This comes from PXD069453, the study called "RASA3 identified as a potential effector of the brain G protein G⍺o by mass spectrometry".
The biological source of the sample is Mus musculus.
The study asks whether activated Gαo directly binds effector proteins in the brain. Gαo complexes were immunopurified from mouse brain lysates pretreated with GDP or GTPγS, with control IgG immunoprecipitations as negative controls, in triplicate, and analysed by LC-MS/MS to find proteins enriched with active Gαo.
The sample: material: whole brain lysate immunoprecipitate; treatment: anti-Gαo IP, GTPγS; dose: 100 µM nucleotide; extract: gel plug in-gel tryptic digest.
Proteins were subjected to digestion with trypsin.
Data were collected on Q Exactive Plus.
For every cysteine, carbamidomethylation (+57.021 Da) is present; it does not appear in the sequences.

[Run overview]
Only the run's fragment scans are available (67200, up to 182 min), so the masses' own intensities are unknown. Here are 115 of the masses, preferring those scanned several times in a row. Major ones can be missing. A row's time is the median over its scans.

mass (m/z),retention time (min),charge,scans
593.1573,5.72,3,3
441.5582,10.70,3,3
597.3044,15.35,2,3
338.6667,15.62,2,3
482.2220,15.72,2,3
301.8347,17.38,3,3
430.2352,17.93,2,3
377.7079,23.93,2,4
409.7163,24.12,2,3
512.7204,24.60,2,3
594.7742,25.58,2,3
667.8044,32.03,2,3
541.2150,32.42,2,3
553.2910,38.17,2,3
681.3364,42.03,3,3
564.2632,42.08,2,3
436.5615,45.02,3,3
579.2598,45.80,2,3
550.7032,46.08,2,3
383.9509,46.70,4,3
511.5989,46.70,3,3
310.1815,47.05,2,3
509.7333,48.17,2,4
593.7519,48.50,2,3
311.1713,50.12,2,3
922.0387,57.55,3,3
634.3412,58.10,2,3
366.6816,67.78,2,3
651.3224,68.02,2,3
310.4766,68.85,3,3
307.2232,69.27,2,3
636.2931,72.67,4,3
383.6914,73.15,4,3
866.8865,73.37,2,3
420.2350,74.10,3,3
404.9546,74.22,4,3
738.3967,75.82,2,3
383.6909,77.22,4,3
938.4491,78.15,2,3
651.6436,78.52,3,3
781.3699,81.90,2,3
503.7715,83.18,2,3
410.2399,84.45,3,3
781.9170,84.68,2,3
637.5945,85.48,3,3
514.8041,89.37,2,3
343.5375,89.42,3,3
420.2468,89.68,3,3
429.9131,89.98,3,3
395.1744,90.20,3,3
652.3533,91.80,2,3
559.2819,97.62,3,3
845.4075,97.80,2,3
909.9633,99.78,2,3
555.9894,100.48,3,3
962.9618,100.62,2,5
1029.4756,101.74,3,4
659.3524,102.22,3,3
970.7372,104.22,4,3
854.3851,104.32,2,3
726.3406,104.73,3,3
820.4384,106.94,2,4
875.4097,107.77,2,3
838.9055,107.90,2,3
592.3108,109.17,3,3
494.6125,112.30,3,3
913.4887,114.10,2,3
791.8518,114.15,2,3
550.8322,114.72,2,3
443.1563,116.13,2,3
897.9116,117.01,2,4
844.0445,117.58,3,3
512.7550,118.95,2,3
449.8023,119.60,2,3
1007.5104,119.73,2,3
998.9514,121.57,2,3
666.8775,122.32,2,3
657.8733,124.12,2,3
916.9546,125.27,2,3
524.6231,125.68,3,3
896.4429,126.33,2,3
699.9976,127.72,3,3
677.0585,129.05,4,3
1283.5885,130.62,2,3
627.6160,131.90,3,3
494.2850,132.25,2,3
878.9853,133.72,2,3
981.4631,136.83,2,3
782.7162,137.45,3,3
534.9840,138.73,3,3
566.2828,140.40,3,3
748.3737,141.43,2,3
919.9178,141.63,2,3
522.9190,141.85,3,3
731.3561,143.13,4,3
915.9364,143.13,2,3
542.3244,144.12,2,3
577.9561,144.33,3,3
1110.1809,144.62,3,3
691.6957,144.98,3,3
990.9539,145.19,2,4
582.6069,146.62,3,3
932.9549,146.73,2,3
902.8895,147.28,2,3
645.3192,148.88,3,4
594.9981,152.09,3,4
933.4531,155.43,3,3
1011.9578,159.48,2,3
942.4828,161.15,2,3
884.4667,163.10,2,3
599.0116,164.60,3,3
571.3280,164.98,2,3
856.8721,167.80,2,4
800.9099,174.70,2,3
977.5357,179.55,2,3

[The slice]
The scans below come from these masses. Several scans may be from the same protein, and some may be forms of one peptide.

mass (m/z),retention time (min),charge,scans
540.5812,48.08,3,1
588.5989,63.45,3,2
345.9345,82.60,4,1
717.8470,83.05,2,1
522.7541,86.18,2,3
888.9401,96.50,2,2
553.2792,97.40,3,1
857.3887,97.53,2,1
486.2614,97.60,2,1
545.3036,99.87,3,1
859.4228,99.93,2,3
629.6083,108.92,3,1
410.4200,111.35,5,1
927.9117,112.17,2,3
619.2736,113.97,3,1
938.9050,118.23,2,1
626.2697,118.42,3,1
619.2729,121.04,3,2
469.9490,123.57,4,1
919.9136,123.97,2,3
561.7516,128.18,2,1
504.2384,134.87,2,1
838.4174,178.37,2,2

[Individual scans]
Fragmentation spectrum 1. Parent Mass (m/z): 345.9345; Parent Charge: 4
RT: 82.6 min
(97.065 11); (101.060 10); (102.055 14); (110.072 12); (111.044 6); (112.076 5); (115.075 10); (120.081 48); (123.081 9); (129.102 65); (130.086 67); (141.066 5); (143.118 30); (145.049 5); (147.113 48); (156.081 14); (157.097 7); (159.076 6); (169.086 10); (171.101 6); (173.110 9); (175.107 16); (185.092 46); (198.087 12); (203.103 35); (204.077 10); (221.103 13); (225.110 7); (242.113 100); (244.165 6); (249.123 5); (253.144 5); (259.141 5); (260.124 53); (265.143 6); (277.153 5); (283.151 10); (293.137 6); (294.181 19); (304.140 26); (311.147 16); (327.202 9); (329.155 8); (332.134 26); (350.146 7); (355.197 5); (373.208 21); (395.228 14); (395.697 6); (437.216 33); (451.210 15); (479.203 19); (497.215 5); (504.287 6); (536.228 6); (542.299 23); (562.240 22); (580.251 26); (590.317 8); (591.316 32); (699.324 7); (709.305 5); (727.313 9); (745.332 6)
Match: TTGIVETHFTFK, confident, 99%
Fragment annotation: 147.11 is y1; 294.18 is y2; 395.23 is y3; 542.30 is y4; 203.10 is b2; 260.12 is b3; 373.21 is b4; 129.10 is y1-H2O; 130.09 is y1-NH3; 277.15 is y2-NH3; 185.09 is b2-H2O; 242.11 is b3-H2O; 355.20 is b4-H2O; 175.11 is a2; 141.07 is internal-TG-H2O; 159.08 is internal-TG; 249.12 is internal-FT; 102.06 is imm E; 110.07 is imm H; 120.08 is imm F

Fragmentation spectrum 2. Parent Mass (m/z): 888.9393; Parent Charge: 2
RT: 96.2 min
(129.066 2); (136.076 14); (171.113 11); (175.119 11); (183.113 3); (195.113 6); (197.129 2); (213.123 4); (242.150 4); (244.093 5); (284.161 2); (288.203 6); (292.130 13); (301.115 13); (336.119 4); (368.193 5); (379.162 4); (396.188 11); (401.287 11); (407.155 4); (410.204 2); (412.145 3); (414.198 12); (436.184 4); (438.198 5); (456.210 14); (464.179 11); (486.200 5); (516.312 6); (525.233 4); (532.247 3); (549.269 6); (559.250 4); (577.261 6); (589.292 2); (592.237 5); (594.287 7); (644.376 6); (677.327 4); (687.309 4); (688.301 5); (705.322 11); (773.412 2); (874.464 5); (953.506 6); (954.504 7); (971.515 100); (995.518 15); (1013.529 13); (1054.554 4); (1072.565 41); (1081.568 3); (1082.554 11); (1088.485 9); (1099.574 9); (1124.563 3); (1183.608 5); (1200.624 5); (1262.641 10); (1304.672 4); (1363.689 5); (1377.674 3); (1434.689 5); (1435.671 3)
Match: IGAGDYQPTEQDILRT, probable, 85%; or something else, unlikely, 15%
Fragment annotation: 874.46 is y7; 1072.57 is y9; 1200.62 is y10; 1363.69 is y11; 171.11 is b2; 242.15 is b3; 414.20 is b5; 577.26 is b6; 705.32 is b7; 1054.55 is y9-H2O; 396.19 is b5-H2O; 559.25 is b6-H2O; 687.31 is b7-H2O; 688.30 is b7-NH3; 549.27 is a6; 677.33 is a7; 244.09 is internal-AGD; 301.12 is internal-GAGD; 336.12 is internal-GDY; 407.16 is internal-DYQ; 456.21 is internal-QPTE; 464.18 is internal-GDYQ; 136.08 is imm Y

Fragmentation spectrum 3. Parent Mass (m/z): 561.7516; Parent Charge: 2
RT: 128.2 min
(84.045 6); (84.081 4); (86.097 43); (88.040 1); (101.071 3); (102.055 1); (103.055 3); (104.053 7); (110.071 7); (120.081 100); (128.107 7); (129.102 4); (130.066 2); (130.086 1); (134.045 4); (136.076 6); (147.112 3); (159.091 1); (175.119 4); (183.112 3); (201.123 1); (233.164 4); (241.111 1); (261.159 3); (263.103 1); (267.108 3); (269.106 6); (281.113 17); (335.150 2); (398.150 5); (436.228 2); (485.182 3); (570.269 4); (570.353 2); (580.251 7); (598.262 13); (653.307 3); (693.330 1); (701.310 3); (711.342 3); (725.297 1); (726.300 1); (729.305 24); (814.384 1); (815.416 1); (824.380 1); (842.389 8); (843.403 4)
Match: MHESLMLFD, confident, 99%
Fragment annotation: 134.05 is y1; 281.11 is y2; 269.11 is b2; 398.15 is b3; 485.18 is b4; 598.26 is b5; 729.31 is b6; 842.39 is b7; 263.10 is y2-H2O; 580.25 is b5-H2O; 824.38 is b7-H2O; 241.11 is a2; 570.27 is a5; 701.31 is a6; 183.11 is internal-SL-H2O; 201.12 is internal-SL; 233.16 is internal-LF-CO; 261.16 is internal-LF; 267.11 is internal-HE; 84.05 is imm E-H2O; 86.10 is imm L/I; 88.04 is imm D; 102.06 is imm E; 104.05 is imm M; 110.07 is imm H; 120.08 is imm F

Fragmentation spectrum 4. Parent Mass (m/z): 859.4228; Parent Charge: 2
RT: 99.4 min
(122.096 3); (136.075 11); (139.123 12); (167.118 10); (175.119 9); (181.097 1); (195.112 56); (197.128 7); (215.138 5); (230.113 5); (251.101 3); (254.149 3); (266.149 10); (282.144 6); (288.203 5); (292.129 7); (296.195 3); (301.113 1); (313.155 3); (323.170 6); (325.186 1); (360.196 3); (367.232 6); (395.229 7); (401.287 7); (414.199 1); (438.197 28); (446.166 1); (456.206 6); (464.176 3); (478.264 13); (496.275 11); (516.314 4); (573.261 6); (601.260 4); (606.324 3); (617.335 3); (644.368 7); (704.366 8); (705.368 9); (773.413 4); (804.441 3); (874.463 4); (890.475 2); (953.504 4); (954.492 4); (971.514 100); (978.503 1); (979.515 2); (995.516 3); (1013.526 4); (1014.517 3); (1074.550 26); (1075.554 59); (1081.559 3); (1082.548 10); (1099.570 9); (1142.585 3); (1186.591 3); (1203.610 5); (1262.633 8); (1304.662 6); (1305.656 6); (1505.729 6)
Match: [+42.0106]-IGAGDYQPTEQDILR, likely, 65%; or something else, unlikely, 35%
Fragment annotation: 175.12 is y1; 288.20 is y2; 401.29 is y3; 516.31 is y4; 644.37 is y5; 773.41 is y6; 874.46 is y7; 971.51 is y8; 1099.57 is y9; 1262.63 is y10; 1505.73 is y13; 456.21 is b5; 953.50 is y8-H2O; 954.49 is y8-NH3; 1081.56 is y9-H2O; 1082.55 is y9-NH3; 195.11 is b2-H2O; 266.15 is b3-H2O; 323.17 is b4-H2O; 438.20 is b5-H2O; 601.26 is b6-H2O; 292.13 is internal-YQ; 301.11 is internal-GAGD; 464.18 is internal-GDYQ; 136.08 is imm Y

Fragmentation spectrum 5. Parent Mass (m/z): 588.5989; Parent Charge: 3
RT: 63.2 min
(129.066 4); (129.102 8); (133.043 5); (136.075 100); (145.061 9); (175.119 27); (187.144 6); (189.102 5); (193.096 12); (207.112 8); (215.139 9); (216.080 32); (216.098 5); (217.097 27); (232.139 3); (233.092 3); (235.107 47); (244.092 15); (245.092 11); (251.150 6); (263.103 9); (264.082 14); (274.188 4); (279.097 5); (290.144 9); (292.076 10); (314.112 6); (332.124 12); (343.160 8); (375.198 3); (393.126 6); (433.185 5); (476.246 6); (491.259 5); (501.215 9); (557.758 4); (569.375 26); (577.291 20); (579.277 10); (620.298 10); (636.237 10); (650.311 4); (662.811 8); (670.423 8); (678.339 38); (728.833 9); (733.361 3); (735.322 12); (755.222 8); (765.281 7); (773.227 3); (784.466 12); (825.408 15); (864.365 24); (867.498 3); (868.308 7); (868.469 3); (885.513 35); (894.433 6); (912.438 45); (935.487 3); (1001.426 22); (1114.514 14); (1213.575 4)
Match: SGYDQVLHEDETTNR, confident, 99%
Fragment annotation: 175.12 is y1; 491.26 is y4; 620.30 is y5; 735.32 is y6; 864.37 is y7; 1001.43 is y8; 501.22 is y8^2+; 1114.51 is y9; 557.76 is y9^2+; 1213.58 is y10; 728.83 is y12^2+; 145.06 is b2; 662.81 is y11-NH3^2+; 343.16 is internal-DQV; 136.08 is imm Y

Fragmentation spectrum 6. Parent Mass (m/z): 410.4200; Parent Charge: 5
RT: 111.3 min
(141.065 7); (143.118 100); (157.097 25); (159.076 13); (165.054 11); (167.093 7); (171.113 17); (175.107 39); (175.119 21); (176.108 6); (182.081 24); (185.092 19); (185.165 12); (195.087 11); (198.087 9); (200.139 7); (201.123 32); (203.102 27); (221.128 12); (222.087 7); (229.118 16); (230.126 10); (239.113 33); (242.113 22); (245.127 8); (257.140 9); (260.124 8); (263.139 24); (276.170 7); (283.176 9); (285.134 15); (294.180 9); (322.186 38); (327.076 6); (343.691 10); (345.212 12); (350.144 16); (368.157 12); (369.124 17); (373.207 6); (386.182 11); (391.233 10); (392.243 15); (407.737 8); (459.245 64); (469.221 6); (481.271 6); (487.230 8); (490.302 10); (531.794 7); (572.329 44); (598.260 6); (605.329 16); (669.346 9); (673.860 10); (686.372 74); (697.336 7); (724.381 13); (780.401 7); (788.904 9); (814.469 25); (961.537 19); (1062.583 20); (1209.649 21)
Compared with scan 1, the neutral mass is about 667.35 Da heavier. The peaks in common include scan 1's b2, b3 and b4. Moved by the same mass: that scan's y1 to 814.47 (y6 here), y2 to 961.54 (y7 here), y3 to 1062.58 (y8 here), y4 to 1209.65 (y9 here).
Match: TTGIVETHFTFKNLHFR, confident, 99%
Fragment annotation: 175.12 is y1; 322.19 is y2; 459.25 is y3; 230.13 is y3^2+; 572.33 is y4; 686.37 is y5; 343.69 is y5^2+; 814.47 is y6; 407.74 is y6^2+; 961.54 is y7; 481.27 is y7^2+; 1062.58 is y8; 531.79 is y8^2+; 1209.65 is y9; 605.33 is y9^2+; 673.86 is y10^2+; 724.38 is y11^2+; 788.90 is y12^2+; 203.10 is b2; 260.12 is b3; 373.21 is b4; 669.35 is y5-NH3; 185.09 is b2-H2O; 242.11 is b3-H2O; 175.11 is a2; 345.21 is a4; 141.07 is internal-TG-H2O; 143.12 is internal-GI-CO; 159.08 is internal-TG; 171.11 is internal-GI; 201.12 is internal-VE-CO; 229.12 is internal-VE; 239.11 is internal-TH; 257.14 is internal-HF-CO; 276.17 is internal-FK; 285.13 is internal-HF; 350.14 is internal-ETH-H2O; 368.16 is internal-ETH; 386.18 is internal-THF; 487.23 is internal-THFT

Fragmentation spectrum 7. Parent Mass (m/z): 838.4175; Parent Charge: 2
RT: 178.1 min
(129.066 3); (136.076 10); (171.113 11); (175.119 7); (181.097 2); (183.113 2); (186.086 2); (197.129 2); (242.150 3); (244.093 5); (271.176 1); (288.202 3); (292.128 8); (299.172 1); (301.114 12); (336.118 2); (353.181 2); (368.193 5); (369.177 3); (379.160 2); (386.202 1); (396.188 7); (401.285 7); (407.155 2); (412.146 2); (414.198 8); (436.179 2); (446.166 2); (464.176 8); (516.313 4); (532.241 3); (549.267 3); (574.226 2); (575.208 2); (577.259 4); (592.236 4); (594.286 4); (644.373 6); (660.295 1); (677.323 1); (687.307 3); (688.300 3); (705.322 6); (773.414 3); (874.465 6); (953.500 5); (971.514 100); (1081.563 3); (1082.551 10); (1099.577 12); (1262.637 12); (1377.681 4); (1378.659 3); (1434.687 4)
Compared with scan 2, this peptide measures about 101.04 Da lighter. Shared peaks include that scan's b2, b3, b5, b6 and b7. Moved by the same mass: that scan's y7 to 773.41 (y6 here), y9 to 971.51 (y8 here), y10 to 1099.58 (y9 here), y11 to 1262.64 (y10 here).
Match: IGAGDYQPTEQDILR, confident, 99%
Fragment annotation: 175.12 is y1; 288.20 is y2; 401.29 is y3; 516.31 is y4; 644.37 is y5; 773.41 is y6; 874.47 is y7; 971.51 is y8; 1099.58 is y9; 1262.64 is y10; 1434.69 is y12; 171.11 is b2; 242.15 is b3; 299.17 is b4; 414.20 is b5; 577.26 is b6; 705.32 is b7; 271.18 is y2-NH3; 953.50 is y8-H2O; 1081.56 is y9-H2O; 1082.55 is y9-NH3; 396.19 is b5-H2O; 687.31 is b7-H2O; 688.30 is b7-NH3; 386.20 is a5; 549.27 is a6; 677.32 is a7; 129.07 is internal-GA; 186.09 is internal-GAG; 244.09 is internal-QD; 292.13 is internal-YQ; 301.11 is internal-GAGD; 336.12 is internal-GDY; 407.16 is internal-DYQ; 464.18 is internal-GDYQ; 136.08 is imm Y

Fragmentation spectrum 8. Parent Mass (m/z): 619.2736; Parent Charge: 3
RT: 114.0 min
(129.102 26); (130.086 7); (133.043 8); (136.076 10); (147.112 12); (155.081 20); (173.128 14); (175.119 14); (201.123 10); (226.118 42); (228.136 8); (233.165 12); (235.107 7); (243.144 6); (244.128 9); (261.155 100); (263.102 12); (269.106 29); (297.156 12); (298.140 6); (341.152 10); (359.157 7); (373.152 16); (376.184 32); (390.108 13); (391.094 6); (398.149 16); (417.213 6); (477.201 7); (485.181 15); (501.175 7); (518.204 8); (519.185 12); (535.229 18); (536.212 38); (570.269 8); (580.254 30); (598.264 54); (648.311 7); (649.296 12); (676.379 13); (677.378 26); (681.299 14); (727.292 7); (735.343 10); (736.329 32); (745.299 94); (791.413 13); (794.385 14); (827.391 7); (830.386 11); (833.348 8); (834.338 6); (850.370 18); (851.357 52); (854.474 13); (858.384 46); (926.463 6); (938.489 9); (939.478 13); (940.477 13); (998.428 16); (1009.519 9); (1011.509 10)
Relative to scan 3, this peptide measures about 733.31 Da heavier. Recurring here: that scan's b2, b3, b4 and b5.
Match: MHESLM[+15.9949]LFDSICN[+0.9840]NK, confident, 98%
Fragment annotation: 147.11 is y1; 261.16 is y2; 376.18 is y3; 536.21 is y4; 649.30 is y5; 736.33 is y6; 851.36 is y7; 998.43 is y8; 269.11 is b2; 398.15 is b3; 485.18 is b4; 598.26 is b5; 745.30 is b6; 373.15 is b6^2+; 858.38 is b7; 129.10 is y1-H2O; 130.09 is y1-NH3; 243.14 is y2-H2O; 244.13 is y2-NH3; 359.16 is y3-NH3; 518.20 is y4-H2O; 519.19 is y4-NH3; 833.35 is y7-H2O; 580.25 is b5-H2O; 681.30 is b6-CH4SO; 727.29 is b6-H2O; 794.39 is b7-CH4SO; 570.27 is a5; 830.39 is a7; 173.13 is internal-SL-CO; 201.12 is internal-SL; 235.11 is internal-FD-CO; 263.10 is internal-FD; 390.11 is internal-CN[+0.9840]N; 477.20 is internal-ESLM[+15.9949]; 133.04 is imm C(cam)

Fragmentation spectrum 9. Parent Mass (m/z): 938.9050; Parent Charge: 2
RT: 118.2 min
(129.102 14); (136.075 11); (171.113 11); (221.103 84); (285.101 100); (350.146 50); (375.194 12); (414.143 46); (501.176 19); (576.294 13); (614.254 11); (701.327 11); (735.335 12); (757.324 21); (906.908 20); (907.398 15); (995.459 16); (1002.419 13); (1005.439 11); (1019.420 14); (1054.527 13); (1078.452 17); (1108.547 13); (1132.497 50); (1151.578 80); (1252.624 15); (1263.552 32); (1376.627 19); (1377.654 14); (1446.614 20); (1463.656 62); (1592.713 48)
Match: M[+15.9949]HESLMLFDSICNNK with a sodium ion in place of a proton (+21.982 Da) (unlocalised), probable, 90%
Fragment annotation: 375.19 is y3; 735.34 is y6; 1019.42 is y8; 1132.50 is y9; 1263.55 is y10; 1376.63 is y11; 1463.66 is y12; 1592.71 is y13; 285.10 is b2; 414.14 is b3; 501.18 is b4; 614.25 is b5; 1005.44 is b8; 129.10 is y1-H2O; 1446.61 is y12-NH3; 221.10 is b2-CH4SO; 350.15 is b3-CH4SO; 906.91 is parent-CH4SO^2+

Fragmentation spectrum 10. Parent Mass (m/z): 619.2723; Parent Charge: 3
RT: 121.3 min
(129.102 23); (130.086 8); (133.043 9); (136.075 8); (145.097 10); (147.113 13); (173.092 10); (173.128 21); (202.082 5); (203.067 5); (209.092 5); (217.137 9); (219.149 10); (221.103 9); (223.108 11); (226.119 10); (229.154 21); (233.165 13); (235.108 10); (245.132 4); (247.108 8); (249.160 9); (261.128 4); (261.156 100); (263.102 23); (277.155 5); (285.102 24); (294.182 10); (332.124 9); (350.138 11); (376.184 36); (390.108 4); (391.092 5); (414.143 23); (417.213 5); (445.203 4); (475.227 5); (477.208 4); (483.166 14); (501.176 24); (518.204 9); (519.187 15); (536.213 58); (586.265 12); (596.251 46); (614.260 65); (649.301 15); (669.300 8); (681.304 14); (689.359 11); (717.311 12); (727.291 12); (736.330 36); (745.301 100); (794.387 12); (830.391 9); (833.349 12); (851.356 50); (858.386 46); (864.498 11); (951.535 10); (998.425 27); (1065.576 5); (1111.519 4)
Same precursor as scan 8, but 7 min later. A modification may sit on another residue here, which would move the fragments between the two sites. Recurring here: that scan's y1, y2, y3, y4, y5, y6, y7 and y8.
Match: M[+15.9949]HESLMLFDSICN[+0.9840]NK, probable, 90%; or M[+15.9949]HESLMLFDSICNN[+0.9840]K, unlikely, 10%
The peaks do not settle the modification site.
Fragment annotation, assuming the first: 147.11 is y1; 261.16 is y2; 376.18 is y3; 536.21 is y4; 649.30 is y5; 736.33 is y6; 851.36 is y7; 998.43 is y8; 1111.52 is y9; 285.10 is b2; 414.14 is b3; 501.18 is b4; 614.26 is b5; 745.30 is b6; 858.39 is b7; 129.10 is y1-H2O; 130.09 is y1-NH3; 518.20 is y4-H2O; 519.19 is y4-NH3; 833.35 is y7-H2O; 221.10 is b2-CH4SO; 483.17 is b4-H2O; 596.25 is b5-H2O; 681.30 is b6-CH4SO; 727.29 is b6-H2O; 794.39 is b7-CH4SO; 586.27 is a5; 717.31 is a6; 830.39 is a7; 203.07 is internal-DS; 217.14 is internal-LM-CO; 235.11 is internal-FD-CO; 245.13 is internal-LM; 263.10 is internal-FD; 332.12 is internal-FDS-H2O; 350.14 is internal-FDS; 390.11 is internal-CN[+0.9840]N; 133.04 is imm C(cam)

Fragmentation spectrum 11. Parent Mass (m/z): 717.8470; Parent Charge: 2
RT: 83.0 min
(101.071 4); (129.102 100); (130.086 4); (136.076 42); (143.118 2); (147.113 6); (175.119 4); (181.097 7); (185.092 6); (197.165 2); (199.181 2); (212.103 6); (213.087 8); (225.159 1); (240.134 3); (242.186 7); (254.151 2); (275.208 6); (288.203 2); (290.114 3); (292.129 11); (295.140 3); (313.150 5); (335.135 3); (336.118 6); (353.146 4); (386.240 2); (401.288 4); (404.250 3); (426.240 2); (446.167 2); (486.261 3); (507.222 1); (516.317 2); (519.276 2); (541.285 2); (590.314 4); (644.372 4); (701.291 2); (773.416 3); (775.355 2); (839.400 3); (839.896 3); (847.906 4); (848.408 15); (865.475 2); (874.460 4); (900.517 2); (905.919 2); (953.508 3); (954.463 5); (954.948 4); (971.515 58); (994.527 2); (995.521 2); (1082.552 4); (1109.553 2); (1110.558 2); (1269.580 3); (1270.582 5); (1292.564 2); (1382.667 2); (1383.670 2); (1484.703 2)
Against scan 7, this peptide measures about 241.14 Da lighter. Shared peaks include scan 7's y1, y2, y3, y4, y5, y6, y7 and y8. Shifted by that mass: scan 7's b6 to 336.12 (b3 here).
Match: GDYQPTEQDILR, confident, 99%
Fragment annotation: 175.12 is y1; 288.20 is y2; 401.29 is y3; 516.32 is y4; 644.37 is y5; 773.42 is y6; 874.46 is y7; 971.52 is y8; 486.26 is y8^2+; 336.12 is b3; 953.51 is y8-H2O; 1082.55 is y9-NH3; 541.29 is y9-H2O^2+; 446.17 is b4-H2O; 101.07 is imm Q; 136.08 is imm Y

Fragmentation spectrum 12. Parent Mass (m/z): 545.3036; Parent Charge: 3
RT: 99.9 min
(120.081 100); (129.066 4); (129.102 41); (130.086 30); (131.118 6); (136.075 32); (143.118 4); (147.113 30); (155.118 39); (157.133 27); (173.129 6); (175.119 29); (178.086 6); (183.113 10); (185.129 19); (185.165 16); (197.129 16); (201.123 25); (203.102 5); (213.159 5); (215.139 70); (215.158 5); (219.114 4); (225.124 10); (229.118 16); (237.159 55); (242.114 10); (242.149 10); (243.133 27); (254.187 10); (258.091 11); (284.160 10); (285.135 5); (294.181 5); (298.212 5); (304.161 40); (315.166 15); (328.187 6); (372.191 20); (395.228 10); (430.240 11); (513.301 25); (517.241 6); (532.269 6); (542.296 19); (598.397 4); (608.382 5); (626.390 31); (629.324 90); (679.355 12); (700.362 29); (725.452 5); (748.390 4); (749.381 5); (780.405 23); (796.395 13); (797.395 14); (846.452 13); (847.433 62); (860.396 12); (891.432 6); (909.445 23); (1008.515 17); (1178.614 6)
Compared with scan 1, this peptide measures about 253.18 Da heavier. Recurring here: scan 1's y1, y2, y3 and y4. Moved by the same mass: that scan's b3 to 513.30 (b5 here), b4 to 626.39 (b6 here).
Match: [+26.0157]-VKTTGIVETHFTFK, probable, 85%; or something else, unlikely, 15%
Fragment annotation: 147.11 is y1; 294.18 is y2; 395.23 is y3; 542.30 is y4; 679.36 is y5; 780.41 is y6; 909.45 is y7; 1008.52 is y8; 1178.61 is y10; 254.19 is b2; 513.30 is b5; 626.39 is b6; 725.45 is b7; 129.10 is y1-H2O; 130.09 is y1-NH3; 891.43 is y7-H2O; 237.16 is b2-NH3; 608.38 is b6-H2O; 120.08 is imm F

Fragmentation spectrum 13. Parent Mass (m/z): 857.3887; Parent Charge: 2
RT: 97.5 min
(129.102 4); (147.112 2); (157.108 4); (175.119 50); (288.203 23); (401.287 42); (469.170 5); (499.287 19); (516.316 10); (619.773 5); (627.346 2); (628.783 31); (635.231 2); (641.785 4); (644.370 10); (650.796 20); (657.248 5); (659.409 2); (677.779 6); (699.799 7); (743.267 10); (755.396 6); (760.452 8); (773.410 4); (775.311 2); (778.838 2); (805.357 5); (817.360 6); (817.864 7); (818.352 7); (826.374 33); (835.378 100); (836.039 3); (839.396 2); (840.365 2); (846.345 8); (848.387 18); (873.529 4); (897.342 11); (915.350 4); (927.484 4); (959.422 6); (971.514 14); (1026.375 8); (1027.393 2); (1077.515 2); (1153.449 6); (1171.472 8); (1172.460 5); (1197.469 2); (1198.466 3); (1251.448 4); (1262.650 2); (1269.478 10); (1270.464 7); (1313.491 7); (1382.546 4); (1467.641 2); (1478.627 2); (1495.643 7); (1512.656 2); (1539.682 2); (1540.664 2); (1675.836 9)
Against scan 7, the neutral mass is about 37.94 Da heavier. Recurring here: that scan's y1, y2, y3, y4, y5, y6, y8 and y10. Moved by the same mass: that scan's b7 to 743.27.
Match: IGAGDYQPTEQDILR plus a calcium ion in place of two protons (+37.947 Da), site not determined, probable, 90%
Fragment annotation: 175.12 is y1; 288.20 is y2; 401.29 is y3; 516.32 is y4; 644.37 is y5; 773.41 is y6; 971.51 is y8; 1262.65 is y10; 743.27 is b7; 1198.47 is b11; 1313.49 is b12; 1539.68 is b14; 157.11 is y1-H2O; 499.29 is y4-NH3; 627.35 is y5-NH3; 755.40 is y6-H2O; 699.80 is y11-NH3^2+; 848.39 is parent-H2O^2+

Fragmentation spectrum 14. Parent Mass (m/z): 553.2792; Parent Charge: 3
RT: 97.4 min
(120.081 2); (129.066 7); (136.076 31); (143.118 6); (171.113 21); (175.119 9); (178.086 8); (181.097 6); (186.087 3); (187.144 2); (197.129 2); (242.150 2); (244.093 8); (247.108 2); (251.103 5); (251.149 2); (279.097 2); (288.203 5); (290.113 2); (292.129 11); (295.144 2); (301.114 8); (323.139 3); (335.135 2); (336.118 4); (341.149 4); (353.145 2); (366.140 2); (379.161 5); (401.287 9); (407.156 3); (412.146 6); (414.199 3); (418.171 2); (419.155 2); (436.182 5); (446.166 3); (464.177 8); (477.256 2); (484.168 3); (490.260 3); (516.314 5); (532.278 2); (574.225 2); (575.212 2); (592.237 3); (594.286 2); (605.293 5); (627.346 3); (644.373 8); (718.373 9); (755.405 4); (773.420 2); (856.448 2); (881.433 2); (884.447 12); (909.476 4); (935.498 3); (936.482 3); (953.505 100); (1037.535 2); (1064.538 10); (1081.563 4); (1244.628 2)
Against scan 7, the neutral mass is about 18.00 Da lighter. Shared peaks include that scan's b3, b5, y1, y2, y3, y4, y5 and y6. Moved by the same mass: scan 7's y7 to 856.45, y8 to 953.51, y9 to 1081.56, y10 to 1244.63.
Match: IGAGDYQPT[-18.0106]EQDILR, likely, 65%; or IGAGDYQPTE[-18.0106]QDILR, unlikely, 20%
The peaks do not settle the modification site.
Fragment annotation, assuming the first: 175.12 is y1; 288.20 is y2; 401.29 is y3; 516.31 is y4; 644.37 is y5; 773.42 is y6; 856.45 is y7; 953.51 is y8; 477.26 is y8^2+; 1081.56 is y9; 1244.63 is y10; 171.11 is b2; 242.15 is b3; 414.20 is b5; 627.35 is y5-NH3; 755.41 is y6-H2O; 935.50 is y8-H2O; 936.48 is y8-NH3; 1064.54 is y9-NH3; 532.28 is y9-H2O^2+; 143.12 is a2; 129.07 is internal-GA; 181.10 is internal-PT[-18.0106]; 186.09 is internal-GAG; 244.09 is internal-QD; 251.10 is internal-DY-CO; 279.10 is internal-DY; 292.13 is internal-YQ; 301.11 is internal-GAGD; 336.12 is internal-GDY; 407.16 is internal-DYQ; 464.18 is internal-GDYQ; 136.08 is imm Y

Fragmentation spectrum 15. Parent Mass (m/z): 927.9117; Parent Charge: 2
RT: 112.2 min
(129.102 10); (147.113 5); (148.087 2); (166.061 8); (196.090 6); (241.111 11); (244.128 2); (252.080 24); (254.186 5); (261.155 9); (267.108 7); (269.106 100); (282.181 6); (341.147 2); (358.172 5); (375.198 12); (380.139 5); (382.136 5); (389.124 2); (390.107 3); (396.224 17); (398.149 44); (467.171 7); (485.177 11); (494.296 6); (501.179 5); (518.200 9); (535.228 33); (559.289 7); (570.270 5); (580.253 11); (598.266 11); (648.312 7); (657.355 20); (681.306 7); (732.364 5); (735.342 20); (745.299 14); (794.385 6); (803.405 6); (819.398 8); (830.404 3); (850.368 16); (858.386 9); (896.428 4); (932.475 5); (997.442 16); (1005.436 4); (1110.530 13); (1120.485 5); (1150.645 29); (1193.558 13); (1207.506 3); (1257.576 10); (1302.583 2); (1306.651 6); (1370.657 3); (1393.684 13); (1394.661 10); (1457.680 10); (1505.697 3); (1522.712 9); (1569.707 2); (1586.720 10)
Compared with scan 10, the neutral mass is about 0.99 Da lighter. Shared peaks include scan 10's b6, b7, y1 and y2. Shifted by that mass: that scan's y3 to 375.20, y4 to 535.23, y5 to 648.31, y6 to 735.34, y7 to 850.37.
Match: MHESLM[+15.9949]LFDSICNNK, confident, 99%
Fragment annotation: 147.11 is y1; 261.16 is y2; 375.20 is y3; 535.23 is y4; 648.31 is y5; 735.34 is y6; 850.37 is y7; 997.44 is y8; 1110.53 is y9; 1257.58 is y10; 1370.66 is y11; 1457.68 is y12; 1586.72 is y13; 269.11 is b2; 398.15 is b3; 485.18 is b4; 598.27 is b5; 745.30 is b6; 858.39 is b7; 1005.44 is b8; 1120.49 is b9; 1207.51 is b10; 129.10 is y1-H2O; 244.13 is y2-NH3; 358.17 is y3-NH3; 518.20 is y4-NH3; 1193.56 is y10-CH4SO; 1306.65 is y11-CH4SO; 1393.68 is y12-CH4SO; 1522.71 is y13-CH4SO; 1569.71 is y13-NH3; 380.14 is b3-H2O; 467.17 is b4-H2O; 580.25 is b5-H2O; 794.39 is b7-CH4SO; 1302.58 is b11-H2O; 241.11 is a2; 570.27 is a5; 267.11 is internal-HE; 389.12 is internal-CNN

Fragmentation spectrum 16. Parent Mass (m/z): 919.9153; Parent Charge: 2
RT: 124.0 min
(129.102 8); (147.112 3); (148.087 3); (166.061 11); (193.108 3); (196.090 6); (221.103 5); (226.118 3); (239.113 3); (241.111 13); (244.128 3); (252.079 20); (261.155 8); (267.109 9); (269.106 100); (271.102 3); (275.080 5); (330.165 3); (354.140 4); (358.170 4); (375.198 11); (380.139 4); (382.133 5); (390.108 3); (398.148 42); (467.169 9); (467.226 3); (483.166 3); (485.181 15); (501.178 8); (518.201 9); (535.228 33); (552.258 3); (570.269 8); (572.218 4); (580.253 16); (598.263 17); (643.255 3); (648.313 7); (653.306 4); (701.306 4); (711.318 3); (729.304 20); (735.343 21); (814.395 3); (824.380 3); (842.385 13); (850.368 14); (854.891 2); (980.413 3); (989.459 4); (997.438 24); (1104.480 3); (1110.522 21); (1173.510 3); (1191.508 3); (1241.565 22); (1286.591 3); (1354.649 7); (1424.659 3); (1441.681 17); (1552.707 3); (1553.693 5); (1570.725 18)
Compared with scan 15, this peptide measures about 15.99 Da lighter. Shared peaks include that scan's y2, y3, y4, y5, y6, y7, y8 and y9. Moved by the same mass: scan 15's b6 to 729.30, b7 to 842.39, b8 to 989.46, b9 to 1104.48, b10 to 1191.51.
Match: MHESLMLFDSICNNK, confident, 99%
Fragment annotation: 147.11 is y1; 261.16 is y2; 375.20 is y3; 535.23 is y4; 648.31 is y5; 735.34 is y6; 850.37 is y7; 997.44 is y8; 1110.52 is y9; 1241.57 is y10; 1354.65 is y11; 1441.68 is y12; 1570.73 is y13; 269.11 is b2; 398.15 is b3; 485.18 is b4; 598.26 is b5; 729.30 is b6; 842.39 is b7; 989.46 is b8; 1104.48 is b9; 1191.51 is b10; 129.10 is y1-H2O; 244.13 is y2-NH3; 358.17 is y3-NH3; 518.20 is y4-NH3; 980.41 is y8-NH3; 1424.66 is y12-NH3; 1552.71 is y13-H2O; 1553.69 is y13-NH3; 380.14 is b3-H2O; 467.17 is b4-H2O; 580.25 is b5-H2O; 824.38 is b7-H2O; 1173.51 is b10-H2O; 1286.59 is b11-H2O; 241.11 is a2; 570.27 is a5; 701.31 is a6; 814.40 is a7; 239.11 is internal-HE-CO; 267.11 is internal-HE; 275.08 is internal-CN; 330.17 is internal-ESL; 354.14 is internal-HES; 467.23 is internal-HESL

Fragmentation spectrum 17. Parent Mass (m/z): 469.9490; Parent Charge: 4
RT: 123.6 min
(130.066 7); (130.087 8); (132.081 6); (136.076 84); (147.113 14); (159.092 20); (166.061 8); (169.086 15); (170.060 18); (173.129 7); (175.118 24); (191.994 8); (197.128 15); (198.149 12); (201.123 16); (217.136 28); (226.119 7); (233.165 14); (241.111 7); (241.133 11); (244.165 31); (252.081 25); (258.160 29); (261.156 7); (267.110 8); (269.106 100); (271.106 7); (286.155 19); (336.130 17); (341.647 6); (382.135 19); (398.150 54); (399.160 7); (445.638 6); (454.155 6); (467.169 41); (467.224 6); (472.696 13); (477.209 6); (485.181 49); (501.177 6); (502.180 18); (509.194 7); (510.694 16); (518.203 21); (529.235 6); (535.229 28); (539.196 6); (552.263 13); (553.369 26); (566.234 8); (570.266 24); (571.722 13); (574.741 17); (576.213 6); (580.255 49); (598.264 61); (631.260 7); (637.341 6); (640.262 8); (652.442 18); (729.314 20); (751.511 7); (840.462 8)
Compared with scan 16, this peptide measures about 37.95 Da heavier. The peaks in common include scan 16's b2, b3, b4, b5, b6, y1, y2 and y4.
Match: MHESLMLFDSICNNK with a calcium ion in place of two protons (+37.947 Da) (unlocalised), probable, 90%
Fragment annotation: 147.11 is y1; 261.16 is y2; 535.23 is y4; 518.20 is y8^2+; 574.74 is y9^2+; 640.26 is y10^2+; 269.11 is b2; 398.15 is b3; 485.18 is b4; 598.26 is b5; 729.31 is b6; 571.72 is b9^2+; 130.09 is y1-NH3; 509.19 is y8-H2O^2+; 566.23 is y9-NH3^2+; 631.26 is y10-H2O^2+; 467.17 is b4-H2O; 580.26 is b5-H2O; 241.11 is a2; 173.13 is internal-SL-CO; 201.12 is internal-SL; 267.11 is internal-HE; 467.22 is internal-HESL

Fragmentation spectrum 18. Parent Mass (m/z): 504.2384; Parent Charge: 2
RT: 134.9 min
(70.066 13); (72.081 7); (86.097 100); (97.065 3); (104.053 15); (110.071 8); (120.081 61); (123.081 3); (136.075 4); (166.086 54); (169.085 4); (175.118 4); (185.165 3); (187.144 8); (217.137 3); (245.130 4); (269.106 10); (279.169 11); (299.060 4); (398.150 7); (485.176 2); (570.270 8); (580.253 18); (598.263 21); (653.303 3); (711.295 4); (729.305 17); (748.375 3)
Relative to scan 3, this peptide measures about 115.03 Da lighter. The peaks in common include scan 3's b2, b3, b4, b5 and b6. Shifted by that mass: scan 3's y2 to 166.09 (y1 here).
Match: MHESLMLF, confident, 99%
Fragment annotation: 166.09 is y1; 279.17 is y2; 269.11 is b2; 398.15 is b3; 485.18 is b4; 598.26 is b5; 729.31 is b6; 580.25 is b5-H2O; 711.30 is b6-H2O; 570.27 is a5; 217.14 is internal-LM-CO; 245.13 is internal-LM; 86.10 is imm L/I; 104.05 is imm M; 110.07 is imm H; 120.08 is imm F

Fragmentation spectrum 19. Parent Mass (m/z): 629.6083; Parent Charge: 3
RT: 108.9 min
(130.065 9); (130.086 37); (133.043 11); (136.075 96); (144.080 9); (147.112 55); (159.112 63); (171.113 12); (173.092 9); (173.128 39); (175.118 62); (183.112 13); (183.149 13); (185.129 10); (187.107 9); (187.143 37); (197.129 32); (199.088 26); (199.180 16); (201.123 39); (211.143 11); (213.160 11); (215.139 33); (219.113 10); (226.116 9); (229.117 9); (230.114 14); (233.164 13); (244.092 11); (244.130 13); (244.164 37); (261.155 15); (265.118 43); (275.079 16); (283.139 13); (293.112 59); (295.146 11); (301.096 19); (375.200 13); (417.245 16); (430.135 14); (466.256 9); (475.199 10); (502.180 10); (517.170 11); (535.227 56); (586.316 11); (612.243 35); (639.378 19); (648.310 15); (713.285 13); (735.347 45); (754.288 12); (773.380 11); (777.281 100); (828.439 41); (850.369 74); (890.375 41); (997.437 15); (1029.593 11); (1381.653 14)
Compared with scan 15, this peptide measures about 31.99 Da heavier. Recurring here: scan 15's y1, y2, y3, y4, y5, y6, y7 and y8. Shifted by that mass: that scan's b2 to 301.10, b3 to 430.14, b4 to 517.17, b6 to 777.28, b7 to 890.38.
Match: M[+31.9898]HESLM[+15.9949]LFDSICNNK, probable, 90%
Fragment annotation: 147.11 is y1; 261.16 is y2; 375.20 is y3; 535.23 is y4; 648.31 is y5; 735.35 is y6; 850.37 is y7; 997.44 is y8; 301.10 is b2; 430.14 is b3; 517.17 is b4; 777.28 is b6; 890.38 is b7; 130.09 is y1-NH3; 244.13 is y2-NH3; 612.24 is b5-H2O; 713.29 is b6-CH4SO; 475.20 is internal-SICN; 133.04 is imm C(cam)

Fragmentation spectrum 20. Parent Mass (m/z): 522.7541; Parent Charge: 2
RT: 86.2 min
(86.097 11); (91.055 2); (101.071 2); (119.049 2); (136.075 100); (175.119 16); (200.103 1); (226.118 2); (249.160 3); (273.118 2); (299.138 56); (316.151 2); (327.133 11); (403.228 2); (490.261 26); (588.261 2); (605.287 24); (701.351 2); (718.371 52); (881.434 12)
Match: YYLDSLDR, confident, 99%
Fragment annotation: 175.12 is y1; 403.23 is y3; 490.26 is y4; 605.29 is y5; 718.37 is y6; 881.43 is y7; 327.13 is b2; 273.12 is y2-NH3; 588.26 is y5-NH3; 701.35 is y6-NH3; 299.14 is a2; 316.15 is internal-LDS; 86.10 is imm L/I; 136.08 is imm Y

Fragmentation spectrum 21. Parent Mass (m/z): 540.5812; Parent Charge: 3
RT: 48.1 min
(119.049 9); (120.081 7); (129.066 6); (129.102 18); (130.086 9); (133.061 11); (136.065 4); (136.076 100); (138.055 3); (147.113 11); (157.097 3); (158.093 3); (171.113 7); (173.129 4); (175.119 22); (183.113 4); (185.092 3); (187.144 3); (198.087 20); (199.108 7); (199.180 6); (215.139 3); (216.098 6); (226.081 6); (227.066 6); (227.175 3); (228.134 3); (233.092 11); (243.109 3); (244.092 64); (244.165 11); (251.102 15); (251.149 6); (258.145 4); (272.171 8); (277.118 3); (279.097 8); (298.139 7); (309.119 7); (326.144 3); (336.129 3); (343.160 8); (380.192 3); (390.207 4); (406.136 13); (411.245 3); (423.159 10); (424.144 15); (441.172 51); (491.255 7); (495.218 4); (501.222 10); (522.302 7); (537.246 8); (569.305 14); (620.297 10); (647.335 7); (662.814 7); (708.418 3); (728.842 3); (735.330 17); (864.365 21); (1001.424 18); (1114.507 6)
Compared with scan 5, this peptide measures about 144.05 Da lighter. Shared peaks include that scan's y4, y5, y6, y7, y8, y8^2+, y9 and y12^2+.
Match: YDQVLHEDETTNR, confident, 99%
Fragment annotation: 175.12 is y1; 390.21 is y3; 491.26 is y4; 620.30 is y5; 735.33 is y6; 864.37 is y7; 1001.42 is y8; 501.22 is y8^2+; 1114.51 is y9; 728.84 is y12^2+; 279.10 is b2; 158.09 is y1-NH3; 662.81 is y11-NH3^2+; 251.10 is a2; 343.16 is internal-DQV; 380.19 is internal-LHE; 495.22 is internal-LHED; 136.08 is imm Y

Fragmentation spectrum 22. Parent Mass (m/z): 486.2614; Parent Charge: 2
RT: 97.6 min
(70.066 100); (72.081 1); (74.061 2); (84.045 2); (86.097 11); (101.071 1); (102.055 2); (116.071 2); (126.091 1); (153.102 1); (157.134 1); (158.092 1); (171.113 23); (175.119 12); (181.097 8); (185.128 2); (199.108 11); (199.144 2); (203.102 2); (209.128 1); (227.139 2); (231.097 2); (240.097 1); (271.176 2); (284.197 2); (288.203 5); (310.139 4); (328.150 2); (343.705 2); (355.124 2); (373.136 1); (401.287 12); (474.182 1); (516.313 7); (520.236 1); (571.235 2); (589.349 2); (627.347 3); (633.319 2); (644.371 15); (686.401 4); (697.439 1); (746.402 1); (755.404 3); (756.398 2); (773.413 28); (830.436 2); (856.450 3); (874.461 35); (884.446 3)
Relative to scan 11, the neutral mass is about 463.17 Da lighter. Recurring here: scan 11's y1, y2, y3, y4, y5, y6 and y7.
Match: PTEQDILR, confident, 99%
Fragment annotation: 175.12 is y1; 288.20 is y2; 401.29 is y3; 516.31 is y4; 644.37 is y5; 773.41 is y6; 874.46 is y7; 199.11 is b2; 328.15 is b3; 571.24 is b5; 158.09 is y1-NH3; 271.18 is y2-NH3; 627.35 is y5-NH3; 755.40 is y6-H2O; 856.45 is y7-H2O; 181.10 is b2-H2O; 310.14 is b3-H2O; 171.11 is a2; 203.10 is internal-TE-CO; 231.10 is internal-TE; 355.12 is internal-EQD-H2O; 373.14 is internal-EQD; 474.18 is internal-TEQD; 70.07 is imm P; 74.06 is imm T; 84.05 is imm E-H2O; 86.10 is imm L/I; 101.07 is imm Q; 102.06 is imm E

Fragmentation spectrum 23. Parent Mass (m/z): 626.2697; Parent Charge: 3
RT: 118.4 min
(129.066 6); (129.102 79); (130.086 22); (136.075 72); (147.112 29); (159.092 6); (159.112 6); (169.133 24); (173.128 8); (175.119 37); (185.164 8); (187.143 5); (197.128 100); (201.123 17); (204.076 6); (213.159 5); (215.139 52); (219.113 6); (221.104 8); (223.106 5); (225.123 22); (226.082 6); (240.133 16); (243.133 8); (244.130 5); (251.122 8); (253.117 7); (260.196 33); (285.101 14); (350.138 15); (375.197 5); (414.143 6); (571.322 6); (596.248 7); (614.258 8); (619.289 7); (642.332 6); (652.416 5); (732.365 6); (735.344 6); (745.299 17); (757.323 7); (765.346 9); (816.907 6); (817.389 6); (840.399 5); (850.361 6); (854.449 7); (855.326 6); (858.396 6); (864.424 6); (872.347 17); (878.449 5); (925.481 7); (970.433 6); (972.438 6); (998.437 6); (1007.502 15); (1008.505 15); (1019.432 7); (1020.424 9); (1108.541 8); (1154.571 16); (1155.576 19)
Same neutral mass as scan 9, at another charge and at about the same time. The peaks in common include that scan's b2, b3, b5, y3 and y6.
Match: M[+15.9949]HESLMLFDSICNNK, carrying a sodium ion in place of a proton (+21.982 Da) at an undetermined site, probable, 85%; or something else, unlikely, 15%
Fragment annotation: 147.11 is y1; 375.20 is y3; 735.34 is y6; 872.35 is y7; 285.10 is b2; 414.14 is b3; 614.26 is b5; 745.30 is b6; 129.10 is y1-H2O; 130.09 is y1-NH3; 244.13 is y2-NH3; 855.33 is y7-NH3; 221.10 is b2-CH4SO; 596.25 is b5-H2O

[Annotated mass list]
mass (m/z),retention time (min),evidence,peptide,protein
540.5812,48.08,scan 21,YDQVLHEDETTNR,Gnao1
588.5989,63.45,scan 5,SGYDQVLHEDETTNR,Gnao1
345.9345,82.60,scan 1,TTGIVETHFTFK,Gnao1 (or a close relative)
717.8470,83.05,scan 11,GDYQPTEQDILR,Gnao1
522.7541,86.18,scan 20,YYLDSLDR,Gnao1
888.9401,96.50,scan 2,IGAGDYQPTEQDILRT,Gnao1
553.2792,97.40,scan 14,IGAGDYQPT[-18.0106]EQDILR (site uncertain),Gnao1
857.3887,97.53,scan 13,IGAGDYQPTEQDILR with a calcium ion in place of two protons (+37.947 Da) (unlocalised),Gnao1
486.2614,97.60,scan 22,PTEQDILR,Gnao1
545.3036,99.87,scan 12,[+26.0157]-VKTTGIVETHFTFK,Gnao1 (or a close relative)
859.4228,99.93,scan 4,[+42.0106]-IGAGDYQPTEQDILR (uncertain),"Gnao1, if the peptide is right"
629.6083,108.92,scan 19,M[+31.9898]HESLM[+15.9949]LFDSICNNK,Gnao1
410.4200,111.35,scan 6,TTGIVETHFTFKNLHFR,Gnao1
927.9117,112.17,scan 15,MHESLM[+15.9949]LFDSICNNK,Gnao1
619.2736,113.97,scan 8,MHESLM[+15.9949]LFDSICN[+0.9840]NK,Gnao1
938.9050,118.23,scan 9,"M[+15.9949]HESLMLFDSICNNK plus a sodium ion in place of a proton (+21.982 Da), site not determined",Gnao1
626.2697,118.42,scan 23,M[+15.9949]HESLMLFDSICNNK + a sodium ion in place of a proton (+21.982 Da) (site open),Gnao1
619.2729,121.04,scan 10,M[+15.9949]HESLMLFDSICN[+0.9840]NK (site uncertain),Gnao1
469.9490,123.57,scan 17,MHESLMLFDSICNNK + a calcium ion in place of two protons (+37.947 Da) (site open),Gnao1
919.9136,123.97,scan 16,MHESLMLFDSICNNK,Gnao1
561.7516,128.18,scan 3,MHESLMLFD,Gnao1
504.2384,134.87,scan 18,MHESLMLF,Gnao1
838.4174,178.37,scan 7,IGAGDYQPTEQDILR,Gnao1

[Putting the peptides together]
- Scans 1, 2, 3, 5, 6, 7, 8, 9, 10, 11, 12, 13, 14, 15, 16, 17, 18, 19, 20, 21, 22 and 23: 13 peptides of Guanine nucleotide-binding protein G(o) subunit alpha (Gnao1, P18872). These scans cover residues 155-178, 180-198 and 229-258 of its 354 residues. 2 of the peptides could also come from a close relative. Scan 4 may belong here too.